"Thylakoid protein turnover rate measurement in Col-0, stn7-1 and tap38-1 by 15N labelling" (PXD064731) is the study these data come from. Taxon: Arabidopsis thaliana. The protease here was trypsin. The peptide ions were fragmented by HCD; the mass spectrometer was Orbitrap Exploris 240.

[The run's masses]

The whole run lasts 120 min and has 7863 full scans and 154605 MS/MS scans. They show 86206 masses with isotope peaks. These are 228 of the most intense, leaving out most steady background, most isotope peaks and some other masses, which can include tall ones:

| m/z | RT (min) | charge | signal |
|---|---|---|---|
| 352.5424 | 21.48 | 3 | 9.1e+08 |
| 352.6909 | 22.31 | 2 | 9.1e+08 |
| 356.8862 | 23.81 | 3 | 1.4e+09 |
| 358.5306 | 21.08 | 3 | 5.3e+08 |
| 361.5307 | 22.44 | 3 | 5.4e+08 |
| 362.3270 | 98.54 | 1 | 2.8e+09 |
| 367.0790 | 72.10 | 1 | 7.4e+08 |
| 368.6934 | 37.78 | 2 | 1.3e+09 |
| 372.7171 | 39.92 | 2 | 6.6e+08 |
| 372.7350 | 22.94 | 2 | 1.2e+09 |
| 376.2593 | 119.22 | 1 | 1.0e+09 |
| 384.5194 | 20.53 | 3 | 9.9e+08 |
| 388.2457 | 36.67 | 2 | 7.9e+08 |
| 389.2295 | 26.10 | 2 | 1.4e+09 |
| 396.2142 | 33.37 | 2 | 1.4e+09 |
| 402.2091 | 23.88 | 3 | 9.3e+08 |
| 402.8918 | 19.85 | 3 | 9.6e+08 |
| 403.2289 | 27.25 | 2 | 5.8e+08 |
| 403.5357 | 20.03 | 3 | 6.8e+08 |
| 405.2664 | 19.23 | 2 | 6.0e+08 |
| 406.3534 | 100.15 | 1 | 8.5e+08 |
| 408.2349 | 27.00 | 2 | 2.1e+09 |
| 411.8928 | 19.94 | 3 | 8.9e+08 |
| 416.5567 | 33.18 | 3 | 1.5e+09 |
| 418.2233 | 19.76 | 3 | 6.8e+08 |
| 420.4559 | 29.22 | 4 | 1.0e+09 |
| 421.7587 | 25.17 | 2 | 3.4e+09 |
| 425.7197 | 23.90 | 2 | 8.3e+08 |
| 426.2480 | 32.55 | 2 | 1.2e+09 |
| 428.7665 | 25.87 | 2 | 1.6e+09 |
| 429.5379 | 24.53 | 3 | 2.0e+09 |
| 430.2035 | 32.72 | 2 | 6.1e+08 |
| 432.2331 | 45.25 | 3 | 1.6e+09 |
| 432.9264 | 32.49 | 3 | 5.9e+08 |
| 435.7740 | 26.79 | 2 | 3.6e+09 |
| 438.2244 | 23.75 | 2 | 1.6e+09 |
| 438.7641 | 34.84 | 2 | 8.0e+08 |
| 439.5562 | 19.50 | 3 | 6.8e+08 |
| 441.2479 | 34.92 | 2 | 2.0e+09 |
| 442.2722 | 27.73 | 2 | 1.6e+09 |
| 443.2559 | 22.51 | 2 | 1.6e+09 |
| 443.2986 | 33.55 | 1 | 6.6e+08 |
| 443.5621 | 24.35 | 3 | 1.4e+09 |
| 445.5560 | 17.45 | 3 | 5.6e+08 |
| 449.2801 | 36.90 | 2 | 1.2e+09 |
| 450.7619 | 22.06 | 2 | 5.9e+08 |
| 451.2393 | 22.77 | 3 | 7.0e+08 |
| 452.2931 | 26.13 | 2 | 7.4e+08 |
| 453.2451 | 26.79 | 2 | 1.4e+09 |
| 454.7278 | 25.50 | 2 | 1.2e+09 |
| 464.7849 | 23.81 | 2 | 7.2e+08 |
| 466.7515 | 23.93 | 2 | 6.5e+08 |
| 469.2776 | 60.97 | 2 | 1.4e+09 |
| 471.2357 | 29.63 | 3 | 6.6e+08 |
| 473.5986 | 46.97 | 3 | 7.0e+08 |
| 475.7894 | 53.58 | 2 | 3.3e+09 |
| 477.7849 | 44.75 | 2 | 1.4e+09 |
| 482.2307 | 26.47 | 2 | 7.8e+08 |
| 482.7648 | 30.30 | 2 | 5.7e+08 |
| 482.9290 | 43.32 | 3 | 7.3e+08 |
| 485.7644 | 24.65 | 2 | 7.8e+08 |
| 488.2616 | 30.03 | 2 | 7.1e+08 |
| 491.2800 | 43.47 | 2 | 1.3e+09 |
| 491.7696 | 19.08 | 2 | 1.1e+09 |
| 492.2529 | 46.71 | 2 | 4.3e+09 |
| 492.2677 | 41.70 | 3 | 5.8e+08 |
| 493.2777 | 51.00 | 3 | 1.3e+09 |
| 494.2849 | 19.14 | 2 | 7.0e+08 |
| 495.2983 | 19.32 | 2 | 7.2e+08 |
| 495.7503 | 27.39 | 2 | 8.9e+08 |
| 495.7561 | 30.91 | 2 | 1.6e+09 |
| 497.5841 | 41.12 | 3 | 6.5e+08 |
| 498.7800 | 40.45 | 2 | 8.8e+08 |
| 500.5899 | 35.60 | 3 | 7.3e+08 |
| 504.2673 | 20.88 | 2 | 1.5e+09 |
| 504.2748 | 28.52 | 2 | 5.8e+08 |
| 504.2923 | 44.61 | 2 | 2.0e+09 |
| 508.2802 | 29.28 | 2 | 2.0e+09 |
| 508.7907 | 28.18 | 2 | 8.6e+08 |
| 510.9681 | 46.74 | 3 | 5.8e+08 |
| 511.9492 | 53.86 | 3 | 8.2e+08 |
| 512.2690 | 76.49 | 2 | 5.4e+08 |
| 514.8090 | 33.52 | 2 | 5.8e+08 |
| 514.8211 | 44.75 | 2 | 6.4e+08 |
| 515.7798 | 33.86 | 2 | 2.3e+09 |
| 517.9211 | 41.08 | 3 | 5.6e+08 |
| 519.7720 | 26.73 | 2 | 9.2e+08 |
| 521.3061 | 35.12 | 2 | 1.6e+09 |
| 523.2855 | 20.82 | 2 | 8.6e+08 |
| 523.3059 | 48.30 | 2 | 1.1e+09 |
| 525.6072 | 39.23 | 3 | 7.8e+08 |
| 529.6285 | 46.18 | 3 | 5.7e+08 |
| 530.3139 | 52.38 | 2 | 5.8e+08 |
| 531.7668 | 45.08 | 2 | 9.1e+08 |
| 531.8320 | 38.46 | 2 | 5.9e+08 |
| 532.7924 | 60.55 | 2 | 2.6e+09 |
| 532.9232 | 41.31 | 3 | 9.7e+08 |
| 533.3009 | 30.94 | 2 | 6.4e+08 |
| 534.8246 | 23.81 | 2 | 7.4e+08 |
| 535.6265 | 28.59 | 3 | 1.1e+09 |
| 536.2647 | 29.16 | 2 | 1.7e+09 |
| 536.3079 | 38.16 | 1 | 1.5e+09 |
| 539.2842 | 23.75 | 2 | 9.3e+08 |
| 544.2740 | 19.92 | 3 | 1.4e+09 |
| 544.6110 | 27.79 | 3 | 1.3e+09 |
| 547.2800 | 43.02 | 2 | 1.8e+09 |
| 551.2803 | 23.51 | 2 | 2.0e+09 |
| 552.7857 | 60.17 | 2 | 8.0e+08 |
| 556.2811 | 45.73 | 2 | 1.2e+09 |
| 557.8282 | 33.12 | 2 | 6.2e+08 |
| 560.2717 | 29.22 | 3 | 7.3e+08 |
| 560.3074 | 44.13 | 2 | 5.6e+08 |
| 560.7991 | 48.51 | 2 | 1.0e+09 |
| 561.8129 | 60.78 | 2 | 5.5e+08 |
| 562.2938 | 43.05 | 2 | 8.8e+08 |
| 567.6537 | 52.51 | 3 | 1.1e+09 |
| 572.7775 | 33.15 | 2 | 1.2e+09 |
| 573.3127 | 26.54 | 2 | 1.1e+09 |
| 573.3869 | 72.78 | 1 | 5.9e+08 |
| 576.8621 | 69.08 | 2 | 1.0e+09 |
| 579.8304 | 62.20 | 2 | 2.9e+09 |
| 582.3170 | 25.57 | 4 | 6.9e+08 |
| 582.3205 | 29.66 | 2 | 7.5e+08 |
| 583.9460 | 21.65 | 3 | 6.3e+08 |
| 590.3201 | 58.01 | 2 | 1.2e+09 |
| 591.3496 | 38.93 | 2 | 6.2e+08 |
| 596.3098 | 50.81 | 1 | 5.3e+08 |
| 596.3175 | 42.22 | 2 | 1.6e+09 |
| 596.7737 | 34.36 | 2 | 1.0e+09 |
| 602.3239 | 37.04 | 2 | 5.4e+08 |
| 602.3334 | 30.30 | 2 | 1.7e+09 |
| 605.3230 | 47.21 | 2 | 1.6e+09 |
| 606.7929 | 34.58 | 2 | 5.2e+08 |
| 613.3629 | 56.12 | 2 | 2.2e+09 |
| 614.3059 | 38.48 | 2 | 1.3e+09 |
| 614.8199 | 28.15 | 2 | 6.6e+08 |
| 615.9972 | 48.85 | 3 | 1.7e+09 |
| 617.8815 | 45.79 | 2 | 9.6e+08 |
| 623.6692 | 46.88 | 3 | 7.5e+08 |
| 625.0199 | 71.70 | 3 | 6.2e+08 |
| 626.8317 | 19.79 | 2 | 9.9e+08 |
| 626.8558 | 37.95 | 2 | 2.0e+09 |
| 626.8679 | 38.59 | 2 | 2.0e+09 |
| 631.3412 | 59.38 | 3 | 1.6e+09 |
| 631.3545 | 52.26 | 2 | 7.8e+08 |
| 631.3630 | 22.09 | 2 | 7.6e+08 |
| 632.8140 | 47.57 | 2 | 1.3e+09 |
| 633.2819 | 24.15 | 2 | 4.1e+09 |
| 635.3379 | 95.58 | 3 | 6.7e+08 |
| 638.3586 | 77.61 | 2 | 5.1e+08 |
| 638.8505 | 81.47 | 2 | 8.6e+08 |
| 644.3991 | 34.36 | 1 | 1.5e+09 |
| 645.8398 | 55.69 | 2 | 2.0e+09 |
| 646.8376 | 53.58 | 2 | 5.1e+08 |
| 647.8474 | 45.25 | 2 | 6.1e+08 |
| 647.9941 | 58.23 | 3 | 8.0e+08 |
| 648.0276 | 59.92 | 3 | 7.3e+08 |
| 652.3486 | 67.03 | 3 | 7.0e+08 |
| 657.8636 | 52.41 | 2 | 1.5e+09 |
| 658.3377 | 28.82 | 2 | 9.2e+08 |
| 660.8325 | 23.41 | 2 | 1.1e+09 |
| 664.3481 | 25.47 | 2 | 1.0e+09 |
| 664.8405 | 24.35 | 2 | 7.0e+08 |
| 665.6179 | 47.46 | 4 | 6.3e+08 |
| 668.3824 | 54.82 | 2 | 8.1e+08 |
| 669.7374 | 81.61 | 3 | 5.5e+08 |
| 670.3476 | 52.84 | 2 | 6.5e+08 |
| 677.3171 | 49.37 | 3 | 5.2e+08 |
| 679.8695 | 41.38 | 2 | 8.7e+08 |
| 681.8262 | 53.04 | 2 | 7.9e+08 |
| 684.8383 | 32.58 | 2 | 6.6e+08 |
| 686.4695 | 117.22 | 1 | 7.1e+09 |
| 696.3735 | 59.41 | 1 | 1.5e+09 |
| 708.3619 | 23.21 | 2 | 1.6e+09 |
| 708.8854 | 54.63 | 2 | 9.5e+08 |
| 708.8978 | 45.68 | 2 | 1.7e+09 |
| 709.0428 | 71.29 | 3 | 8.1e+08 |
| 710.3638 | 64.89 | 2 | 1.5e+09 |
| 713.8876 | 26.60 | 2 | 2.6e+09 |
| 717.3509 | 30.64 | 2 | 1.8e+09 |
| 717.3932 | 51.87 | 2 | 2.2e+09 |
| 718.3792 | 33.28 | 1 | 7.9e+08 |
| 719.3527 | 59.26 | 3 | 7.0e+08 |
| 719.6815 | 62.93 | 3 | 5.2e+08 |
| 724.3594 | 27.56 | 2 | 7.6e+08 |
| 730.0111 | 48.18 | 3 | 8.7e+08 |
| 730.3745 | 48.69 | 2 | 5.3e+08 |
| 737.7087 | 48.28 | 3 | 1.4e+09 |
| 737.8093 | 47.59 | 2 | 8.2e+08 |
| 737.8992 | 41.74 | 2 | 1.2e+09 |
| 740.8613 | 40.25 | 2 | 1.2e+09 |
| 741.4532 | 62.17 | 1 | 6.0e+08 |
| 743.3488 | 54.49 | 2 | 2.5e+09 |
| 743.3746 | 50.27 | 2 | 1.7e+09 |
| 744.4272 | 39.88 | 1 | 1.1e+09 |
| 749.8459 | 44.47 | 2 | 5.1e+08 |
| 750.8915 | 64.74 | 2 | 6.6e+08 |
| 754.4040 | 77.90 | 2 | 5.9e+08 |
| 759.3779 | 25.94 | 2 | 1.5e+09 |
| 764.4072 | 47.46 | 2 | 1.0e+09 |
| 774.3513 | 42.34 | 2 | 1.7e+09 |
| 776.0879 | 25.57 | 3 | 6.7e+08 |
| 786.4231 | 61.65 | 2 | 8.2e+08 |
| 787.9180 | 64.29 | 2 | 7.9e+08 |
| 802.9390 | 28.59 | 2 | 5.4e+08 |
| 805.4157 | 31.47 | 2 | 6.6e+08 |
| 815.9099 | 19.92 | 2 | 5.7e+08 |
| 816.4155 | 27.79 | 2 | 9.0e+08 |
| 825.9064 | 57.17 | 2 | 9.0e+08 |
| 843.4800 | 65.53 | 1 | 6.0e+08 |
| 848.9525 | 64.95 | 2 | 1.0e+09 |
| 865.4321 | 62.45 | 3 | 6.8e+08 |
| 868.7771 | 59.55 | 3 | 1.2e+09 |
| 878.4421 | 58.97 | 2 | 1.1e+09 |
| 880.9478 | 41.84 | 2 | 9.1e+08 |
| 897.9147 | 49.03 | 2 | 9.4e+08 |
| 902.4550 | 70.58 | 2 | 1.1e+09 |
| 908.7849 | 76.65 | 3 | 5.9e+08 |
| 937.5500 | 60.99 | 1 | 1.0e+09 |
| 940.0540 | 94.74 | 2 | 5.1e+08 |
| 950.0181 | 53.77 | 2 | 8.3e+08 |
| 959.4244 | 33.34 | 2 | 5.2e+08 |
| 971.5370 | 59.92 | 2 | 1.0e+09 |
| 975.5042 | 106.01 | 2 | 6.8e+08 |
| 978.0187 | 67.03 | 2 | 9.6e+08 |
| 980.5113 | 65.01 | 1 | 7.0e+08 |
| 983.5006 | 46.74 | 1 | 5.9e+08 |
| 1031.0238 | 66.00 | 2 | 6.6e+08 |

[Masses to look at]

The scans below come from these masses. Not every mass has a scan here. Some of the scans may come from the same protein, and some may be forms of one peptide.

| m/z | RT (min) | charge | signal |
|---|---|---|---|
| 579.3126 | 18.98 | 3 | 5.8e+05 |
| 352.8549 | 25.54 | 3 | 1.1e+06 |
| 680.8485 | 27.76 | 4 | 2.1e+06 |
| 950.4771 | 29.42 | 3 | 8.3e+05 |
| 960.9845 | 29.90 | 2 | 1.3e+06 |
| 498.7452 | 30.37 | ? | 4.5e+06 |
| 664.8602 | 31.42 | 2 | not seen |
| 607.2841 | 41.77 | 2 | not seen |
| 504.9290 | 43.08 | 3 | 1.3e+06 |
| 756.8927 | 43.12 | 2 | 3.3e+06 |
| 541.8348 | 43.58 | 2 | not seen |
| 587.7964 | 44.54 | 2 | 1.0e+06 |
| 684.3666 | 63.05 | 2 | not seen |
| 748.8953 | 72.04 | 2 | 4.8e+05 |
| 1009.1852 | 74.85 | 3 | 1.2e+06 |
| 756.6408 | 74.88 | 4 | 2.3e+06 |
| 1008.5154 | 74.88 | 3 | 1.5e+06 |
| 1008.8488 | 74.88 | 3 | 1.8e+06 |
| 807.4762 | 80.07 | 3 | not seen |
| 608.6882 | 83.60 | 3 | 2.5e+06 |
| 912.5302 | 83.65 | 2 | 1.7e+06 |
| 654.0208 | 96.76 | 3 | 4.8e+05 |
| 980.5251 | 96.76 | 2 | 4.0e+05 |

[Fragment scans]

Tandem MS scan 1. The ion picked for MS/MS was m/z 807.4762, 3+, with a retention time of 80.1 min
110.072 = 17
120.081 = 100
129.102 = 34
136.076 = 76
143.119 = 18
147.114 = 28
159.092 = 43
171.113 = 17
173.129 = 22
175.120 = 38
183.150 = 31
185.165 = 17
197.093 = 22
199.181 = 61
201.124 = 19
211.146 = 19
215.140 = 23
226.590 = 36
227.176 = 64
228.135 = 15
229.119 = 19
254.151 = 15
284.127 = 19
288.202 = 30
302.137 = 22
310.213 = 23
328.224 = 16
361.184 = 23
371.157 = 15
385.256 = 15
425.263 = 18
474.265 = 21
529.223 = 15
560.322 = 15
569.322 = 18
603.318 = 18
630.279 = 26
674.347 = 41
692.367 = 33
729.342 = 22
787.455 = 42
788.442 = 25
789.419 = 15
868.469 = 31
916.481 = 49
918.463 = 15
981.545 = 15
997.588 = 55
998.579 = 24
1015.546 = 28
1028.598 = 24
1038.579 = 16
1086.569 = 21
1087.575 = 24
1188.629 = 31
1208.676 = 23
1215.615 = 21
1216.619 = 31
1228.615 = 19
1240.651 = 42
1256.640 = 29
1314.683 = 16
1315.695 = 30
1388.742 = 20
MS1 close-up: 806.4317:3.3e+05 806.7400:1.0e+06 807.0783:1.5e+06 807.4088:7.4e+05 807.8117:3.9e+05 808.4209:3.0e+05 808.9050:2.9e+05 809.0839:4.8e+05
Matches:
* AASPIRFPPTVALTPIVANWIGK isolated at M+1 | 55%
* none of these | 45%
Source protein: hypothetical protein (AT9943_LOCUS7823, A0A7G2EE86), if the peptide is right
Fragment annotation:
* 120.081 = immonium F
* 129.102 = y(1)-H2O
* 147.114 = y(1)
* 159.092 = immonium W
* 560.322 = b(11)-H2O++
* 569.322 = b(11)++
* 787.455 = y(7)
* 997.588 = y(9)
* 1038.579 = b(10)
* 1208.676 = b(12)

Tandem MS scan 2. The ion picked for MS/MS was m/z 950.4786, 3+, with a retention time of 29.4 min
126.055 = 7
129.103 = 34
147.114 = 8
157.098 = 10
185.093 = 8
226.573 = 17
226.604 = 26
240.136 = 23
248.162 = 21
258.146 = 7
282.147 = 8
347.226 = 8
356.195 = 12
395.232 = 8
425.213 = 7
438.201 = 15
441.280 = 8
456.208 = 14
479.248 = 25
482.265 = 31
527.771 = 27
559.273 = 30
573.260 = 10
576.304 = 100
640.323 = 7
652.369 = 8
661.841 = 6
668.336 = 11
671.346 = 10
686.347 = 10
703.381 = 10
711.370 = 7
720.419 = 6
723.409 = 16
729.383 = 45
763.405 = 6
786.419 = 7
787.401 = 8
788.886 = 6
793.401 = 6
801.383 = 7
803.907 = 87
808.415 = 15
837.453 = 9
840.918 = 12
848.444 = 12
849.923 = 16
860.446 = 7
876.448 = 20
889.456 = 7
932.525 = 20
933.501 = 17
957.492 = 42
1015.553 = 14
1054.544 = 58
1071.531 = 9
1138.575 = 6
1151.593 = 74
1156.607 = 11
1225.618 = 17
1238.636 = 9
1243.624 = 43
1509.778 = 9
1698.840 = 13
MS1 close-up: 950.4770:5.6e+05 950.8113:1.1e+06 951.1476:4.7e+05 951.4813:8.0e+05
Matches:
* EKAEDIDKNISPPSSSPPPPSAEEVTK | 99%
Source protein: hypothetical protein (AT9943_LOCUS7823, A0A7G2EE86)
Fragment annotation:
* 129.103 = y(1)-H2O
* 147.114 = y(1)
* 157.098 = int(SP-CO)
* 185.093 = int(SP)
* 240.136 = b(2)-H2O
* 248.162 = y(2)
* 258.146 = b(2)
* 282.147 = int(SPP)
* 347.226 = y(3)
* 395.232 = int(ISPP)
* 456.208 = int(PPSSS)
* 479.248 = y(9)++
* 527.771 = y(10)++
* 573.260 = b(5)
* 576.304 = y(11)++
* 661.841 = b(12)-H2O++
* 668.336 = b(6)-H2O
* 686.347 = b(6)
* 803.907 = y(16)++
* 840.918 = b(16)-H2O++
* 849.923 = b(16)++
* 860.446 = y(8)
* 889.456 = b(17)-H2O++
* 957.492 = y(9)
* 1054.544 = y(10)
* 1138.575 = b(10)-H2O
* 1151.593 = y(11)
* 1156.607 = b(10)
* 1225.618 = b(11)-H2O
* 1238.636 = y(12)
* 1243.624 = b(11)
* 1509.778 = y(15)
* 1698.840 = b(16)

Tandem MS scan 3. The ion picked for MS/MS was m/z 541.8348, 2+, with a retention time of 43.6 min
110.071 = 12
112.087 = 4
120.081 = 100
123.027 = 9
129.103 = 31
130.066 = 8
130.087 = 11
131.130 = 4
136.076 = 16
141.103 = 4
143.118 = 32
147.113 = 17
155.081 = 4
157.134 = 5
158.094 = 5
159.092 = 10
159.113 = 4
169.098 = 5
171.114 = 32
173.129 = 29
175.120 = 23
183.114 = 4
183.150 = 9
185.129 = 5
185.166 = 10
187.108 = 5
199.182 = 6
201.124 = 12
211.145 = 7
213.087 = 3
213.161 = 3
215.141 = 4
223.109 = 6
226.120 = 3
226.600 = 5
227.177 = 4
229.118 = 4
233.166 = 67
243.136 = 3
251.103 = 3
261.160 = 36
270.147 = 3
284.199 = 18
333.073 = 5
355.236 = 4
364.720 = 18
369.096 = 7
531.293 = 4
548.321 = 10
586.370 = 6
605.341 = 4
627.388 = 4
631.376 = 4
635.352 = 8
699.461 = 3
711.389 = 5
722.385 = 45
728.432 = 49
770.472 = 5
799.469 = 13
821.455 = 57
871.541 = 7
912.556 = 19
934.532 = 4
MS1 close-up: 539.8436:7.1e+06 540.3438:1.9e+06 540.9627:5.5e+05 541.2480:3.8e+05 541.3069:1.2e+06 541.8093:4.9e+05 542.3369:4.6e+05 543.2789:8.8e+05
Matches:
* AVLAPLETIR | 99%
Source protein: Probable mitochondrial adenine nucleotide transporter BTL1 (At3g20240, Q9LJX5)
Fragment annotation:
* 112.087 = immonium R-NH3
* 143.118 = a(2)
* 158.094 = y(1)-NH3
* 171.114 = b(2)
* 175.120 = y(1)
* 284.199 = b(3)
* 355.236 = b(4)
* 364.720 = y(6)++
* 631.376 = y(5)
* 728.432 = y(6)
* 799.469 = y(7)
* 912.556 = y(8)
Probable co-eluting peptide: FLVSSPYIR [z=2] - b(2) 261.160, y(4) 548.321, y(5) 635.352, y(6) 722.385, y(7) 821.455

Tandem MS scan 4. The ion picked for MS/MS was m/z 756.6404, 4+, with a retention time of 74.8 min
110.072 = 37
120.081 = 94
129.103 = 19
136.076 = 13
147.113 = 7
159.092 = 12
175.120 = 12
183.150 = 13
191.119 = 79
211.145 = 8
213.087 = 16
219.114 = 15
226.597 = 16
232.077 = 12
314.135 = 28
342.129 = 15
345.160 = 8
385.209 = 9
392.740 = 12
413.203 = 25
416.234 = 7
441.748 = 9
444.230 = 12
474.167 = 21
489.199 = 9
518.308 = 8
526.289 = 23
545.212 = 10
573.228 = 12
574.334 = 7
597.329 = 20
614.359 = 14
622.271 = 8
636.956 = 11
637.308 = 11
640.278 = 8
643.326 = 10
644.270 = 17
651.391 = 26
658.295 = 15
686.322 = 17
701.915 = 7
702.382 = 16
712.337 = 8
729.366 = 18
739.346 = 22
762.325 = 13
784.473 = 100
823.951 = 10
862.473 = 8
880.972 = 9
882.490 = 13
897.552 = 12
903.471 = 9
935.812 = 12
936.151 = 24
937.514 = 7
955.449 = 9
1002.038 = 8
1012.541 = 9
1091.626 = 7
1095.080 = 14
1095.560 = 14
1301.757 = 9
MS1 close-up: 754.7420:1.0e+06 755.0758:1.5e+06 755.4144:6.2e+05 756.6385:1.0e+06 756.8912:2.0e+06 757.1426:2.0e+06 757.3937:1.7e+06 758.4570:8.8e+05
Matches:
* AFPDEFKWELNDETPLGHLPLTNALR | 99%
Source protein: Tetrapyrrole-binding protein, chloroplastic (GUN4, Q9LX31)
Fragment annotation:
* 110.072 = immonium H
* 120.081 = immonium F
* 159.092 = immonium W
* 175.120 = y(1)
* 183.150 = int(PL-CO)
* 191.119 = a(2)
* 211.145 = int(PL)
* 213.087 = int(PD)
* 219.114 = b(2)
* 342.129 = int(PDE)
* 392.740 = y(7)++
* 444.230 = int(KWE)
* 489.199 = int(FPDE)
* 518.308 = int(PLGHL)
* 574.334 = y(5)
* 651.391 = y(12)++
* 701.915 = y(13)++
* 784.473 = y(7)
* 823.951 = y(15)++
* 880.972 = y(16)++
* 897.552 = y(8)
* 903.471 = y(23)+++
* 935.812 = y(24)+++
* 936.151 = y(24)+++ isotope
* 937.514 = y(17)++
* 1002.038 = y(18)++
* 1095.080 = y(19)++

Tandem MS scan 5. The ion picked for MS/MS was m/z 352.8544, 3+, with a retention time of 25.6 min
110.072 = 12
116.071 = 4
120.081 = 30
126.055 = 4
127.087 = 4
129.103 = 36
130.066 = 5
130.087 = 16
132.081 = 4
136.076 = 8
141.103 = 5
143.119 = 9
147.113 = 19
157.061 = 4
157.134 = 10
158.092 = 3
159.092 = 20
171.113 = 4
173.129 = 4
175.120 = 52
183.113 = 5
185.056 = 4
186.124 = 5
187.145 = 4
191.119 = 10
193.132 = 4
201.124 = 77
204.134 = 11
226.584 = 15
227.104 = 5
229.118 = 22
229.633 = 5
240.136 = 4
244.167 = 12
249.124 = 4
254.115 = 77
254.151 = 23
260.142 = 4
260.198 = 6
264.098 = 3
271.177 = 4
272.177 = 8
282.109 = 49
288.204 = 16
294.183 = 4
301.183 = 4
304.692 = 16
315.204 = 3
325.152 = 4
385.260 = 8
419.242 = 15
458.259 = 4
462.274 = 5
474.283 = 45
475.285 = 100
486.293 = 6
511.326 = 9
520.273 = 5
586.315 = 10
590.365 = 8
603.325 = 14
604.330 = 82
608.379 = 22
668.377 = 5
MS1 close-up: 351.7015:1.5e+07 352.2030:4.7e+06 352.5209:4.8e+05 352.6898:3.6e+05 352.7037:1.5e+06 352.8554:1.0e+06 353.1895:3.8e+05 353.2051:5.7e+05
Matches:
* TTWHDVIGK | 90%
Source protein: Uncharacterized protein (C24_LOCUS15404, A0A5S9XJW3)
Fragment annotation:
* 110.072 = immonium H
* 129.103 = y(1)-H2O
* 130.087 = y(1)-NH3
* 147.113 = y(1)
* 159.092 = immonium W
* 186.124 = y(2)-H2O
* 204.134 = y(2)
* 668.377 = y(6)

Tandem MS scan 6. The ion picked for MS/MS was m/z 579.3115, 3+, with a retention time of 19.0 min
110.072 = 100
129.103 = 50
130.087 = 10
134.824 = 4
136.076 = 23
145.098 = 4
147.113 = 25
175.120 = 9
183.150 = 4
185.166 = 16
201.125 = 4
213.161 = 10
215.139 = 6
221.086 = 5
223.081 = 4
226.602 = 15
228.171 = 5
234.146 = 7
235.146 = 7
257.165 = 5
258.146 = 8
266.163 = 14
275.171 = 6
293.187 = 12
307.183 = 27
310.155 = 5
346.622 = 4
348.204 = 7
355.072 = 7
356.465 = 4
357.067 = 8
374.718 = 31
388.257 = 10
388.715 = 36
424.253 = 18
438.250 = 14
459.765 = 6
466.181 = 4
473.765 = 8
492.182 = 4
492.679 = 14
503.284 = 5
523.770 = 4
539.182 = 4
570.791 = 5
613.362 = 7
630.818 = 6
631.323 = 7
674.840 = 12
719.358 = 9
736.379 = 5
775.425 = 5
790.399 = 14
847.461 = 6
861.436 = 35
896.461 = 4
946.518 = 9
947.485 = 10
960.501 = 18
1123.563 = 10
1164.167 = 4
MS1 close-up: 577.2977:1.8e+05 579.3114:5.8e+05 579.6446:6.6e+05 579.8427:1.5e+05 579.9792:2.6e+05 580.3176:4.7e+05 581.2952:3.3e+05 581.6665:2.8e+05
Matches:
* HKPIHYVAASEDLQK | 99%
Source protein: COP9 signalosome complex subunit 3 (AT9943_LOCUS19111, A0A7G2FEI6)
Fragment annotation:
* 110.072 = immonium H
* 129.103 = y(1)-H2O
* 130.087 = y(1)-NH3
* 136.076 = immonium Y
* 147.113 = y(1)
* 258.146 = y(2)-NH3
* 266.163 = b(2)
* 275.171 = y(2)
* 307.183 = b(5)++
* 348.204 = int(PIH)
* 388.257 = y(3)
* 388.715 = b(6)++
* 438.250 = b(7)++
* 473.765 = b(8)++
* 503.284 = y(4)
* 613.362 = b(5)
* 630.818 = y(11)++
* 631.323 = y(11)++ isotope
* 674.840 = b(12)++
* 719.358 = y(6)
* 790.399 = y(7)
* 861.436 = y(8)
* 946.518 = b(8)
* 960.501 = y(9)
* 1123.563 = y(10)

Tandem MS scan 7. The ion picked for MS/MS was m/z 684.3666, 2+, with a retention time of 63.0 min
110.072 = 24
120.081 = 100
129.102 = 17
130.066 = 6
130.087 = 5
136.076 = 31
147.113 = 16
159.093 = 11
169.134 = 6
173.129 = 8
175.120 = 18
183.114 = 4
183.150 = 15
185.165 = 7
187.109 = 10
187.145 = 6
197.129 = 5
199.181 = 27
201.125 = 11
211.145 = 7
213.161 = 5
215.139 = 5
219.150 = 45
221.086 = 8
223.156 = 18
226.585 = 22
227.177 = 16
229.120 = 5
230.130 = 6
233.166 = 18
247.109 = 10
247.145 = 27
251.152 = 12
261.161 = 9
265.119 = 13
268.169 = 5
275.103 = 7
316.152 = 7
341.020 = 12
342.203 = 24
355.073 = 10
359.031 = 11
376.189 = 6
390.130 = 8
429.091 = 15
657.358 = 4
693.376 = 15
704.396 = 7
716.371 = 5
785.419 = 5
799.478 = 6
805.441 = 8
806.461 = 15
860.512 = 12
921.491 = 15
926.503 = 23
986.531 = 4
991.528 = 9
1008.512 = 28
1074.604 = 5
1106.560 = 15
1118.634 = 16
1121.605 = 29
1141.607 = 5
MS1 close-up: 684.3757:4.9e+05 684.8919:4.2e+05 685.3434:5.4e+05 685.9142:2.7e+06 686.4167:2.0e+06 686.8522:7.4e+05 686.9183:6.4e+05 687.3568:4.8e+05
Matches:
* FVLSDIYQNLR | 90%
Source protein: Structural maintenance of chromosomes protein 3 (SMC3, Q56YN8)
Fragment annotation:
* 120.081 = immonium F
* 136.076 = immonium Y
* 175.120 = y(1)
* 219.150 = a(2)
* 247.145 = b(2)
* 316.152 = int(LSD)
* 657.358 = b(6)-H2O
* 693.376 = y(5)
* 806.461 = y(6)
* 921.491 = y(7)
* 1008.512 = y(8)
* 1121.605 = y(9)

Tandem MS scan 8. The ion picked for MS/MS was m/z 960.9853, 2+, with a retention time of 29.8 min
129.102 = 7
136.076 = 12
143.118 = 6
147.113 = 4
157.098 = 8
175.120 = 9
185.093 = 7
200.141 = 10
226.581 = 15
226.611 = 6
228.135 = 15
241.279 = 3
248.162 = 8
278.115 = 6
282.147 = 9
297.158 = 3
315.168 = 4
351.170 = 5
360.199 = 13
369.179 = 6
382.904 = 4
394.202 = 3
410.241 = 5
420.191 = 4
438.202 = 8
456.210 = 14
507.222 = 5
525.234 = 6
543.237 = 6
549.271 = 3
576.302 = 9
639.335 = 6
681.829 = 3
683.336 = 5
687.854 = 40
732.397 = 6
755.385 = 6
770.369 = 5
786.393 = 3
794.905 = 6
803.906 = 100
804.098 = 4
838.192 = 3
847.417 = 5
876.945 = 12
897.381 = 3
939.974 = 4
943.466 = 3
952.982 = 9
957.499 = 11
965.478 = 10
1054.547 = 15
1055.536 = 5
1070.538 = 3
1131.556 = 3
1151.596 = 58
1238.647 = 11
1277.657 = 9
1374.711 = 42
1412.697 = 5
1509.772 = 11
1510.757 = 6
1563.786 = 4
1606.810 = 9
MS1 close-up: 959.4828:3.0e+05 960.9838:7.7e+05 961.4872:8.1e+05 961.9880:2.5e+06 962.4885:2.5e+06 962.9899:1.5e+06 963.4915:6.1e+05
Relative to scan 2, the neutral mass is about 928.46 Da lighter. The peaks in common include scan 2's y(2), y(9), y(10), y(11), y(11)++, y(12), y(15) and y(16)++. Moved by the same mass: that scan's b(11) to 315.168 (b(3) here), b(16) to 770.369 (b(8) here).
Matches:
* NISPPSSSPPPPSAEEVTK | 99%
Source protein: hypothetical protein (AT9943_LOCUS7823, A0A7G2EE86)
Fragment annotation:
* 129.102 = y(1)-H2O
* 147.113 = y(1)
* 157.098 = int(SP-CO)
* 185.093 = int(SP)
* 200.141 = a(2)
* 228.135 = b(2)
* 248.162 = y(2)
* 282.147 = int(SPP)
* 297.158 = b(3)-H2O
* 315.168 = b(3)
* 369.179 = int(SPPS)
* 394.202 = b(4)-H2O
* 456.210 = int(PPSSS)
* 576.302 = y(11)++
* 683.336 = b(7)
* 755.385 = y(15)++
* 770.369 = b(8)
* 794.905 = y(16)-H2O++
* 803.906 = y(16)++
* 847.417 = y(17)++
* 957.499 = y(9)
* 1054.547 = y(10)
* 1151.596 = y(11)
* 1238.647 = y(12)
* 1412.697 = y(14)
* 1509.772 = y(15)
* 1606.810 = y(16)

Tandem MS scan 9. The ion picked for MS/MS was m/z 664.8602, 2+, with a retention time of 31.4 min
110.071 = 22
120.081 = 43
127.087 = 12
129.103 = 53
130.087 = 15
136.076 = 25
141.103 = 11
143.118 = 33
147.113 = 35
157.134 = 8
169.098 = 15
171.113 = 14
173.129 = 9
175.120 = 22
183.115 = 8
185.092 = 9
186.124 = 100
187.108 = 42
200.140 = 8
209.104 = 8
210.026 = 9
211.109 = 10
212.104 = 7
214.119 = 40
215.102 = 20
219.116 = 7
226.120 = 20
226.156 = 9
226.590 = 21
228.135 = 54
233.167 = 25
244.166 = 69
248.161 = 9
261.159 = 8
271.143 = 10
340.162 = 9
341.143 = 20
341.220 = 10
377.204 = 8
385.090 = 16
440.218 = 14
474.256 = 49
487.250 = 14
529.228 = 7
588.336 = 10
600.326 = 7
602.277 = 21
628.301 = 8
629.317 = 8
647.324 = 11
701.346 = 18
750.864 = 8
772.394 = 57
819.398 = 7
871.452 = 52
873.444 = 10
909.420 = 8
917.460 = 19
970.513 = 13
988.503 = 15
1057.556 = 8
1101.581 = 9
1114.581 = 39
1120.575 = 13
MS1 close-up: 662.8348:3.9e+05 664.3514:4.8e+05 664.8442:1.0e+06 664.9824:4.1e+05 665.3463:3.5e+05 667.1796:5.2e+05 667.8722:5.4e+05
Matches:
* LNLATGDAVPETK | 99%
Source protein: Conserved oligomeric Golgi complex subunit 7 (COG7, Q9FGN0)
Fragment annotation:
* 129.103 = y(1)-H2O
* 130.087 = y(1)-NH3
* 147.113 = y(1)
* 200.140 = a(2)
* 211.109 = b(2)-NH3
* 228.135 = b(2)
* 248.161 = y(2)
* 341.220 = b(3)
* 377.204 = y(3)
* 474.256 = y(4)
* 917.460 = y(9)
* 988.503 = y(10)
* 1101.581 = y(11)

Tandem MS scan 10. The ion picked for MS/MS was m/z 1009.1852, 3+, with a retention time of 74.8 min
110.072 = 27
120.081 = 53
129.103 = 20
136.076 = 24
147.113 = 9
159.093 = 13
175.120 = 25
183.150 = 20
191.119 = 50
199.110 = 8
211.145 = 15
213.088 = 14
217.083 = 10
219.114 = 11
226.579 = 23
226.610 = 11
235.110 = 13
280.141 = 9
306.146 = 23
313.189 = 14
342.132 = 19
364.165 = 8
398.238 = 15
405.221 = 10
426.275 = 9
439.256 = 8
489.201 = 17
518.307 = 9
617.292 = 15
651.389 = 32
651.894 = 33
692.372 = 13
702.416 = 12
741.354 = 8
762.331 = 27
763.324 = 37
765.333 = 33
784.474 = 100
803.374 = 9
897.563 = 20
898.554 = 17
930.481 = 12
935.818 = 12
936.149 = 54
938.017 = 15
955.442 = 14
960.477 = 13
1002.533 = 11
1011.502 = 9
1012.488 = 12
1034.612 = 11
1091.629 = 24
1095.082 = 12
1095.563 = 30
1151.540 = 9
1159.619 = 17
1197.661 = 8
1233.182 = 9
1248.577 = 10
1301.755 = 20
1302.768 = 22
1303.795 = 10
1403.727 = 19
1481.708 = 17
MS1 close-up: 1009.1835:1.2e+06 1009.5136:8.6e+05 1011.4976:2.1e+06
Matches:
* AFPDEFKWELN[Deamidated]DETPLGHLPLTNALR isolated at M+1 | 90%
Source protein: Tetrapyrrole-binding protein, chloroplastic (GUN4, Q9LX31)
Fragment annotation:
* 110.072 = immonium H
* 120.081 = immonium F
* 159.093 = immonium W
* 175.120 = y(1)
* 191.119 = a(2)
* 219.114 = b(2)
* 342.132 = int(PDE)
* 489.201 = int(FPDE)
* 617.292 = int(PDEFK)
* 651.389 = y(12)++
* 651.894 = y(12)++ isotope
* 784.474 = y(7)
* 803.374 = int(PDEFKW)
* 897.563 = y(8)
* 936.149 = y(24)+++
* 938.017 = y(17)++
* 1002.533 = y(18)++
* 1034.612 = y(9)
* 1091.629 = y(10)
* 1095.563 = y(19)++
* 1159.619 = y(20)++
* 1301.755 = y(12)
* 1302.768 = y(12) isotope
* 1403.727 = y(24)++

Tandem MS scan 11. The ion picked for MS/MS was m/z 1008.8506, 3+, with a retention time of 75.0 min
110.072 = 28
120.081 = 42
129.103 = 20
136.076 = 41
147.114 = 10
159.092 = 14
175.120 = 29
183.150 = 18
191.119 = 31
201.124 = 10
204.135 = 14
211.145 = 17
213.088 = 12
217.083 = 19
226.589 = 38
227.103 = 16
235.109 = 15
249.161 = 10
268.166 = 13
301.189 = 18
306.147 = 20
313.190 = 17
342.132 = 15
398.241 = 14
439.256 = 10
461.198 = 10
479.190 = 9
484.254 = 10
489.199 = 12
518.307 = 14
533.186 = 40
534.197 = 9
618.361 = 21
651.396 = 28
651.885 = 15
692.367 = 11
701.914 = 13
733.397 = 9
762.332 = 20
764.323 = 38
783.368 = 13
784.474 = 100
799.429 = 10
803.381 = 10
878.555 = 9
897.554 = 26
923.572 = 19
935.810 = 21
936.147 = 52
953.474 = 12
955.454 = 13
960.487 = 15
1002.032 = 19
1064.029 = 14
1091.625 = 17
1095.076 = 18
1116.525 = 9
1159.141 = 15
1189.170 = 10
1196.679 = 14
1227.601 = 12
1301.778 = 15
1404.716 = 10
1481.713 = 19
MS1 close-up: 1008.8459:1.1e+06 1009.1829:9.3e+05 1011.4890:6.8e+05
Matches:
* AFPDEFKWELNDETPLGHLPLTNALR isolated at M+1 | 90%
Source protein: Tetrapyrrole-binding protein, chloroplastic (GUN4, Q9LX31)
Fragment annotation:
* 110.072 = immonium H
* 120.081 = immonium F
* 159.092 = immonium W
* 175.120 = y(1)
* 191.119 = a(2)
* 268.166 = int(PLG)
* 342.132 = int(PDE)
* 489.199 = int(FPDE)
* 651.396 = y(12)++
* 701.914 = y(13)++
* 784.474 = y(7)
* 803.381 = int(PDEFKW)
* 897.554 = y(8)
* 1002.032 = y(18)++
* 1091.625 = y(10)
* 1095.076 = y(19)++
* 1159.141 = y(20)++
* 1301.778 = y(12)

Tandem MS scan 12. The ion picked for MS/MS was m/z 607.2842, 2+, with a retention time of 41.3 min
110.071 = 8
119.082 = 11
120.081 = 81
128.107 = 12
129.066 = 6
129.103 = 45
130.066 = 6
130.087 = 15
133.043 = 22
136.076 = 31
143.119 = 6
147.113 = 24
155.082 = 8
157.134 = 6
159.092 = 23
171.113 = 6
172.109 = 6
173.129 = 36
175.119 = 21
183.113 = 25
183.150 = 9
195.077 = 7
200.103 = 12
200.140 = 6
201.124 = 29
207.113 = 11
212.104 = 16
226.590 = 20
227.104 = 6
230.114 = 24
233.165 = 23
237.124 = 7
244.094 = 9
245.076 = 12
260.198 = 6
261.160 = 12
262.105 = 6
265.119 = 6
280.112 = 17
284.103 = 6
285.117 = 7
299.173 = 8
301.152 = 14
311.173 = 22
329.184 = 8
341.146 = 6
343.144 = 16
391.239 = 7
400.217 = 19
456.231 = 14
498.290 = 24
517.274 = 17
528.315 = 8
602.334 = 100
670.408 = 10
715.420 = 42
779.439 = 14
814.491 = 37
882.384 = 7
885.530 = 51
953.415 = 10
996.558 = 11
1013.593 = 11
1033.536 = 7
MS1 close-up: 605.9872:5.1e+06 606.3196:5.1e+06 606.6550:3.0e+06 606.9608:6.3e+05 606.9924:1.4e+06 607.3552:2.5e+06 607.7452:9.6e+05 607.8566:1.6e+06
Matches:
* FLASVGMDDMK | 90%
Source protein: Glycolipid transfer protein 1 (GLTP1, O22797)
Fragment annotation:
* 120.081 = immonium F
* 129.103 = y(1)-H2O
* 130.087 = y(1)-NH3
* 147.113 = y(1)
* 233.165 = a(2)
* 261.160 = b(2)
* 882.384 = y(8)
* 953.415 = y(9)
Probable co-eluting peptide: VTQAVLPNMLK [z=2] - b(2) 201.124, y(2) 260.198, b(3) 329.184, y(3) 391.239, b(4) 400.217, y(5) 602.334, y(6) 715.420, y(7) 814.491

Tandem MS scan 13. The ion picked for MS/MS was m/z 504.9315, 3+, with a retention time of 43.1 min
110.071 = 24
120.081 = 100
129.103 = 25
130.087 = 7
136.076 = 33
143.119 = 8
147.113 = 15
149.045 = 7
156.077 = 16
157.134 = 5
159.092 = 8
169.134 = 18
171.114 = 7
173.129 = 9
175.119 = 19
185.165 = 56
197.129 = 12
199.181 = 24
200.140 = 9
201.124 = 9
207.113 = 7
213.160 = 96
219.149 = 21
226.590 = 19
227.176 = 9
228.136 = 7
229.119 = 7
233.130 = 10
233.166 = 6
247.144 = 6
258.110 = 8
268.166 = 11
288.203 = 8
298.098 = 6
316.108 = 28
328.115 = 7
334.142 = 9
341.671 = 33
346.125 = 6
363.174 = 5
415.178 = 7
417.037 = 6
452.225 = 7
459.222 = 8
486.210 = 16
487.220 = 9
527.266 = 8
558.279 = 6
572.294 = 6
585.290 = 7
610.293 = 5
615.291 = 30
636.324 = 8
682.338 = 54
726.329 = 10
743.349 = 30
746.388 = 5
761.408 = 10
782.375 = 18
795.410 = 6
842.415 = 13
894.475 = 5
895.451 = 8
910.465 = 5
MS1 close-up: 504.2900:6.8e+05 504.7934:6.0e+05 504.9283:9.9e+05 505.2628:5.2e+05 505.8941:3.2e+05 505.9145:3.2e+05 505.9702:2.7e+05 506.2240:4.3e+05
Matches:
* LLDTEVVQYNYR | 99%
Source protein: Tetrapyrrole-binding protein, chloroplastic (GUN4, Q9LX31)
Fragment annotation:
* 136.076 = immonium Y
* 175.119 = y(1)
* 199.181 = a(2)
* 227.176 = b(2)
* 452.225 = y(3)
* 572.294 = b(5)
* 615.291 = y(4)
* 726.329 = y(5)-NH3
* 743.349 = y(5)
* 842.415 = y(6)

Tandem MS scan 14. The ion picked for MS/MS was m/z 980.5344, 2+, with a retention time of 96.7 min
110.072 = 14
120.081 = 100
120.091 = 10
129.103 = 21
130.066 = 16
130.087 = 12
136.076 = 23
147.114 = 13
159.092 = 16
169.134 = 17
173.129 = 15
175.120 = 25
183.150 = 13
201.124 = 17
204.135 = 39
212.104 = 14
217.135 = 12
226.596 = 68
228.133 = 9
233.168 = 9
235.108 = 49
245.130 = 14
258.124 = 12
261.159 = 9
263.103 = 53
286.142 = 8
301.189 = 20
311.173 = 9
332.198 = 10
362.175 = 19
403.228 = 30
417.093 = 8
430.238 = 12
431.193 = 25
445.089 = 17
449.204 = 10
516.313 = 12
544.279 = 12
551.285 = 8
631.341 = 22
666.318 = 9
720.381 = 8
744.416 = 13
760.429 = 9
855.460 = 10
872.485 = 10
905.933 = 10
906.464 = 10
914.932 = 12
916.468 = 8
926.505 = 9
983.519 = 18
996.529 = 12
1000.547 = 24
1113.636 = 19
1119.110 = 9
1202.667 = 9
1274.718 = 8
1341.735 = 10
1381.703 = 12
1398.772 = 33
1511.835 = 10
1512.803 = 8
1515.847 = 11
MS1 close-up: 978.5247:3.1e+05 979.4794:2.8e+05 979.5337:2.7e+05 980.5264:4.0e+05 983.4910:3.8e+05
Matches:
* DFVSLGDLLQQIDIAQGK | 99%
Source protein: Fibrillin-5, chloroplastic (FBN5, Q5M755)
Fragment annotation:
* 120.081 = immonium F
* 129.103 = y(1)-H2O
* 130.087 = y(1)-NH3
* 147.114 = y(1)
* 173.129 = int(SL-CO)
* 201.124 = int(SL)
* 204.135 = y(2)
* 235.108 = a(2)
* 263.103 = b(2)
* 286.142 = int(LGD)
* 332.198 = y(3)
* 362.175 = b(3)
* 403.228 = y(4)
* 431.193 = b(4)-H2O
* 449.204 = b(4)
* 516.313 = y(5)
* 544.279 = b(5)-H2O
* 631.341 = y(6)
* 744.416 = y(7)
* 855.460 = y(8)-NH3
* 872.485 = y(8)
* 983.519 = y(9)-NH3
* 1000.547 = y(9)
* 1113.636 = y(10)
* 1341.735 = y(12)
* 1398.772 = y(13)
* 1511.835 = y(14)

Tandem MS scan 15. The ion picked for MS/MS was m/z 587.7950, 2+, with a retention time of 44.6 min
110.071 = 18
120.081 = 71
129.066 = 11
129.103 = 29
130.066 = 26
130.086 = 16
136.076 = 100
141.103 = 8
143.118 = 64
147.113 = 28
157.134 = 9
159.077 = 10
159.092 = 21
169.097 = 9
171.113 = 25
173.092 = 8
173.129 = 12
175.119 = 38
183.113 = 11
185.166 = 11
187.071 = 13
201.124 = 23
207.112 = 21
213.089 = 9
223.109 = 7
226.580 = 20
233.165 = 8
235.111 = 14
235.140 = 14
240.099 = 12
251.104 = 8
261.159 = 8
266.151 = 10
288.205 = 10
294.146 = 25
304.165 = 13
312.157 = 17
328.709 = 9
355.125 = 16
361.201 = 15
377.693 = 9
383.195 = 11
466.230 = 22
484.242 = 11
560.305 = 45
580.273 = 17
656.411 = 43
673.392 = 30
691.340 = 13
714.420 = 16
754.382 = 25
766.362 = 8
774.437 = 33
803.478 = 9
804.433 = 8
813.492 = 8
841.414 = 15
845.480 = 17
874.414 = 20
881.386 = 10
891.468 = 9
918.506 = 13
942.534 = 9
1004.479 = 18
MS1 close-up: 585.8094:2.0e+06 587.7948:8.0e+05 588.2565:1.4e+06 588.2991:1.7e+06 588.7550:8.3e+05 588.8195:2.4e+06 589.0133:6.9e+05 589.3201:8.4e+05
Matches:
* AVYSPFESFK | 90%
Source protein: Conserved oligomeric Golgi complex subunit 7 (COG7, Q9FGN0)
Fragment annotation:
* 120.081 = immonium F
* 129.103 = y(1)-H2O
* 130.086 = y(1)-NH3
* 136.076 = immonium Y
* 143.118 = a(2)
* 147.113 = y(1)
* 171.113 = b(2)
* 377.693 = y(6)++
* 754.382 = y(6)
* 841.414 = y(7)
* 1004.479 = y(8)

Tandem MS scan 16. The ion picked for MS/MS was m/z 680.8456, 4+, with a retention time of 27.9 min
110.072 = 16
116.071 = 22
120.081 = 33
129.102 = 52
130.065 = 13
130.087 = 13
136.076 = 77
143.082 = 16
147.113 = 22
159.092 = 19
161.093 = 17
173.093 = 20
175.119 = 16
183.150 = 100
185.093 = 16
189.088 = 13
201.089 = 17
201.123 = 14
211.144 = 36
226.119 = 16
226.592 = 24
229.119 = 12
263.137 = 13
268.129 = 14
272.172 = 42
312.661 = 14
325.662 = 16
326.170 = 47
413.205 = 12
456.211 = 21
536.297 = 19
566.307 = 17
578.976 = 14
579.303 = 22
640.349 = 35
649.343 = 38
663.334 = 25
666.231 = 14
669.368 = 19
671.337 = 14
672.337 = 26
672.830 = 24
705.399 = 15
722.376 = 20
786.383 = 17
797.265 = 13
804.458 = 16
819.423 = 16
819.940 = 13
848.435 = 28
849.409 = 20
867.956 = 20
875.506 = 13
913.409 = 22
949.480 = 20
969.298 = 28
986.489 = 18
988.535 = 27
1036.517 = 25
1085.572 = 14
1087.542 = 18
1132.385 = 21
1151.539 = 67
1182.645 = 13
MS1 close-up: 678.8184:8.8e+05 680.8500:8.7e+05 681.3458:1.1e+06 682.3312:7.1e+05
Matches:
* AEDIDKNISPPSSSPPPPSAEEVTKK | 90%
Source protein: hypothetical protein (AT9943_LOCUS7823, A0A7G2EE86)
Fragment annotation:
* 129.102 = y(1)-H2O
* 130.087 = y(1)-NH3
* 147.113 = y(1)
* 173.093 = a(2)
* 201.089 = b(2)
* 578.976 = y(17)+++
* 640.349 = y(12)++
* 672.337 = b(6)
* 786.383 = b(7)
* 804.458 = y(7)
* 819.423 = y(16)++
* 867.956 = y(17)++
* 986.489 = b(9)
* 988.535 = y(9)
* 1085.572 = y(10)
* 1182.645 = y(11)

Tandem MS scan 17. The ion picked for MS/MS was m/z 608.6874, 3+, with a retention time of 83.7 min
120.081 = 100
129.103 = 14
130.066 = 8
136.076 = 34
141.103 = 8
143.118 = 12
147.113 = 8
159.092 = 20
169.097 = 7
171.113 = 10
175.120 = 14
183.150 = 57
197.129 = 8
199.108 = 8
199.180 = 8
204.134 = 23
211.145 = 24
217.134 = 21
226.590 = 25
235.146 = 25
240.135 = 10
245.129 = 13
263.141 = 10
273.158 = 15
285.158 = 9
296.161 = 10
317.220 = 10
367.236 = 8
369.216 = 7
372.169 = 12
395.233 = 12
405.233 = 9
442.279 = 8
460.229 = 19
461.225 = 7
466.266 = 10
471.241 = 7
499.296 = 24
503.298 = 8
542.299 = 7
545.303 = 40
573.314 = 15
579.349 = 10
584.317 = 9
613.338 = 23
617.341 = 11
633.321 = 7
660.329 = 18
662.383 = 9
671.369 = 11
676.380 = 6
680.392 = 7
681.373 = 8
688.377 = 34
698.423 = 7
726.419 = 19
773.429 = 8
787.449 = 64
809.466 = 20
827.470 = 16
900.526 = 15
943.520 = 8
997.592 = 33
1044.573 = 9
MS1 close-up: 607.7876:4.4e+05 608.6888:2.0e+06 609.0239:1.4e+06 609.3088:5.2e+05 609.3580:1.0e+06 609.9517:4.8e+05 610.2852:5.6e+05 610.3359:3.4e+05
Matches:
* FPPTVALTPIVANWIGK | 99%
Source protein: hypothetical protein (AT9943_LOCUS7823, A0A7G2EE86)
Fragment annotation:
* 120.081 = immonium F
* 129.103 = y(1)-H2O
* 143.118 = int(VA-CO)
* 147.113 = y(1)
* 159.092 = immonium W
* 171.113 = int(VA)
* 183.150 = int(PI-CO)
* 199.108 = int(PT)
* 204.134 = y(2)
* 211.145 = int(PI)
* 217.134 = a(2)
* 245.129 = b(2)
* 285.158 = int(VAN)
* 296.161 = int(PPT)
* 317.220 = y(3)
* 369.216 = int(PTVA)
* 372.169 = int(ANW)
* 395.233 = int(PPTV)
* 466.266 = int(PPTVA)
* 499.296 = y(9)++
* 503.298 = y(4)
* 542.299 = b(5)
* 579.349 = int(PPTVAL)
* 613.338 = b(6)
* 617.341 = y(5)
* 681.373 = int(PIVANW)
* 688.377 = y(6)
* 698.423 = a(7)
* 726.419 = b(7)
* 787.449 = y(7)
* 809.466 = b(8)-H2O
* 827.470 = b(8)
* 900.526 = y(8)
* 997.592 = y(9)

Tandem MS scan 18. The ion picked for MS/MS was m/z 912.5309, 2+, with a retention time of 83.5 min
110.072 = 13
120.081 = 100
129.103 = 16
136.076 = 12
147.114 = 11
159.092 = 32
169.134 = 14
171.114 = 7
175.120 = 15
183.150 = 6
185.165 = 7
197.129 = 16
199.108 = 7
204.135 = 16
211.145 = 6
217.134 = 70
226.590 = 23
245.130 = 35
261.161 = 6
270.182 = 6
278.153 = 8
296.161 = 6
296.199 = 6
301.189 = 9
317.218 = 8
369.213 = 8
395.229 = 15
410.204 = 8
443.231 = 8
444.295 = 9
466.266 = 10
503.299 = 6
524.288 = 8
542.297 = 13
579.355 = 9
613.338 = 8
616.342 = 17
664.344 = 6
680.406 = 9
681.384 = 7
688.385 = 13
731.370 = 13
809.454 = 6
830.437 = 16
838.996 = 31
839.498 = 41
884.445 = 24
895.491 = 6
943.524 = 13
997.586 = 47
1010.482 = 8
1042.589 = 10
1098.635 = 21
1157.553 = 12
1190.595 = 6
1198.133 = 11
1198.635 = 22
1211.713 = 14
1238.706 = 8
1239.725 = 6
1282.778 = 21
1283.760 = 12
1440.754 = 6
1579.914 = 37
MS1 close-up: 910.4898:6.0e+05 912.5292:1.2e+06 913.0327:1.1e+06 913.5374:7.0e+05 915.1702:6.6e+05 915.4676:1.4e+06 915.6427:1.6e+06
The same neutral mass as scan 17, at another charge and at about the same time. Recurring here: scan 17's b(5), b(6), y(1), y(2), y(3), y(4), y(6) and y(9).
Matches:
* FPPTVALTPIVANWIGK | 99%
Source protein: hypothetical protein (AT9943_LOCUS7823, A0A7G2EE86)
Fragment annotation:
* 120.081 = immonium F
* 129.103 = y(1)-H2O
* 147.114 = y(1)
* 159.092 = immonium W
* 171.114 = int(VA)
* 183.150 = int(PI-CO)
* 199.108 = int(PT)
* 204.135 = y(2)
* 211.145 = int(PI)
* 217.134 = a(2)
* 245.130 = b(2)
* 278.153 = int(PPT-H2O)
* 296.161 = int(PPT)
* 317.218 = y(3)
* 369.213 = int(PTVA)
* 395.229 = int(PPTV)
* 443.231 = b(4)
* 466.266 = int(PPTVA)
* 503.299 = y(4)
* 524.288 = b(5)-H2O
* 542.297 = b(5)
* 579.355 = int(PPTVAL)
* 613.338 = b(6)
* 688.385 = y(6)
* 809.454 = b(8)-H2O
* 838.996 = y(16)++
* 839.498 = y(16)++ isotope
* 997.586 = y(9)
* 1098.635 = y(10)
* 1211.713 = y(11)
* 1579.914 = y(15)

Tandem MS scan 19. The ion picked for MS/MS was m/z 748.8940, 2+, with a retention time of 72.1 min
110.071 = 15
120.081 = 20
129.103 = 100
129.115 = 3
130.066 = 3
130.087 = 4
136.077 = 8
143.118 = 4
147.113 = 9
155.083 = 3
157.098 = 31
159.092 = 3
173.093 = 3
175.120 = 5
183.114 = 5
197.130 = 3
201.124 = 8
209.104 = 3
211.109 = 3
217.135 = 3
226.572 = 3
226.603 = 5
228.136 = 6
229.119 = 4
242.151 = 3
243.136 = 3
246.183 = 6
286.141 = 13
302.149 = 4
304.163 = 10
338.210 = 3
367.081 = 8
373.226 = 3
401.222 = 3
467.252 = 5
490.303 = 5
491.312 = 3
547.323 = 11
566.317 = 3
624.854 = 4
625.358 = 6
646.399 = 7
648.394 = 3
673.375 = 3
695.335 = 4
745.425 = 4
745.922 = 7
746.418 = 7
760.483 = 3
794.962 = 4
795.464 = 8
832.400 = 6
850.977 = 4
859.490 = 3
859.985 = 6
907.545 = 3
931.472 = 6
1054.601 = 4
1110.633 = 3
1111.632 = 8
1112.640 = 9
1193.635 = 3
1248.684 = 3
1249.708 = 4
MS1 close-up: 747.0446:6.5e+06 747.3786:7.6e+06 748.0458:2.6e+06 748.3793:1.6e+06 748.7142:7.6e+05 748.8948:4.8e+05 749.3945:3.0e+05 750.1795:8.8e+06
Matches:
* [Gln->pyro-Glu]-QIIEVVHYLDER | 99%
Source protein: Structural maintenance of chromosomes protein 3 (SMC3, Q56YN8)
Fragment annotation:
* 110.071 = immonium H
* 129.115 = immonium R
* 136.077 = immonium Y
* 175.120 = y(1)
* 197.130 = a(2)
* 304.163 = y(2)
* 338.210 = b(3)
* 467.252 = b(4)
* 566.317 = b(5)
* 695.335 = y(5)
* 832.400 = y(6)
* 931.472 = y(7)
* 1193.635 = b(10)

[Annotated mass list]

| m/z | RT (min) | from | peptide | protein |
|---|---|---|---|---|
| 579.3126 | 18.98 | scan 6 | HKPIHYVAASEDLQK | COP9 signalosome complex subunit 3 (A0A7G2FEI6) |
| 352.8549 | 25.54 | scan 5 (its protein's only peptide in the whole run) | TTWHDVIGK | Uncharacterized protein (A0A5S9XJW3) (rests on one peptide) |
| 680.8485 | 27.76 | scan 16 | AEDIDKNISPPSSSPPPPSAEEVTKK | hypothetical protein (A0A7G2EE86) |
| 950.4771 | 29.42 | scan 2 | EKAEDIDKNISPPSSSPPPPSAEEVTK | hypothetical protein (A0A7G2EE86) |
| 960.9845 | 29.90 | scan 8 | NISPPSSSPPPPSAEEVTK | hypothetical protein (A0A7G2EE86) |
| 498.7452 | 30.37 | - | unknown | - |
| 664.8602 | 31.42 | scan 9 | LNLATGDAVPETK | COG7 |
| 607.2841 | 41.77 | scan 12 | FLASVGMDDMK | GLTP1 |
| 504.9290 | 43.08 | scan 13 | LLDTEVVQYNYR | GUN4 |
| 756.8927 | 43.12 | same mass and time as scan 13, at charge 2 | LLDTEVVQYNYR | GUN4 |
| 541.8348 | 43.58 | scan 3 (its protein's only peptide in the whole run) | AVLAPLETIR | At3g20240 (rests on one peptide) |
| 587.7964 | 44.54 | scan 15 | AVYSPFESFK | COG7 |
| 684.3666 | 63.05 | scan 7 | FVLSDIYQNLR | SMC3 |
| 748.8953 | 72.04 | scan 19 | [Gln->pyro-Glu]-QIIEVVHYLDER | SMC3 |
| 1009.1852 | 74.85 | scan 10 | AFPDEFKWELN[Deamidated]DETPLGHLPLTNALR isolated at M+1 | GUN4 |
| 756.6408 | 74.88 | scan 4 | AFPDEFKWELNDETPLGHLPLTNALR | GUN4 |
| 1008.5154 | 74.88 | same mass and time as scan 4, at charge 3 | AFPDEFKWELNDETPLGHLPLTNALR | GUN4 |
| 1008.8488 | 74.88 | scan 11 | AFPDEFKWELNDETPLGHLPLTNALR isolated at M+1 | GUN4 |
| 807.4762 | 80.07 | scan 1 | AASPIRFPPTVALTPIVANWIGK isolated at M+1 (uncertain) | hypothetical protein (A0A7G2EE86), if the peptide is right |
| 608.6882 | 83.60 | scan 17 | FPPTVALTPIVANWIGK | hypothetical protein (A0A7G2EE86) |
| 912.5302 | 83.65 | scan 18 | FPPTVALTPIVANWIGK | hypothetical protein (A0A7G2EE86) |
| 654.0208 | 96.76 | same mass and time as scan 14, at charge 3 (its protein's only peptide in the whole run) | DFVSLGDLLQQIDIAQGK | FBN5 (rests on one peptide) |
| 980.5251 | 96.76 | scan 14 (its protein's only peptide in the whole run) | DFVSLGDLLQQIDIAQGK | FBN5 (rests on one peptide) |

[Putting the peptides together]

- Scans 2, 8, 16, 17 and 18: 4 peptides of hypothetical protein (AT9943_LOCUS7823, A0A7G2EE86). These scans cover residues 43-70 and 175-191 of its 891 residues. Scan 1 may belong here too.
- Scans 4, 10, 11 and 13: 2 peptides of Tetrapyrrole-binding protein, chloroplastic (GUN4, Q9LX31). These scans cover residues 174-211 of its 265 residues.
- Scans 7 and 19: 2 peptides of Structural maintenance of chromosomes protein 3 (SMC3, Q56YN8). These scans cover residues 47-57 and 188-199 of its 1204 residues.
- Scans 9 and 15: 2 peptides of Conserved oligomeric Golgi complex subunit 7 (COG7, Q9FGN0). These scans cover residues 325-337 and 397-406 of its 836 residues.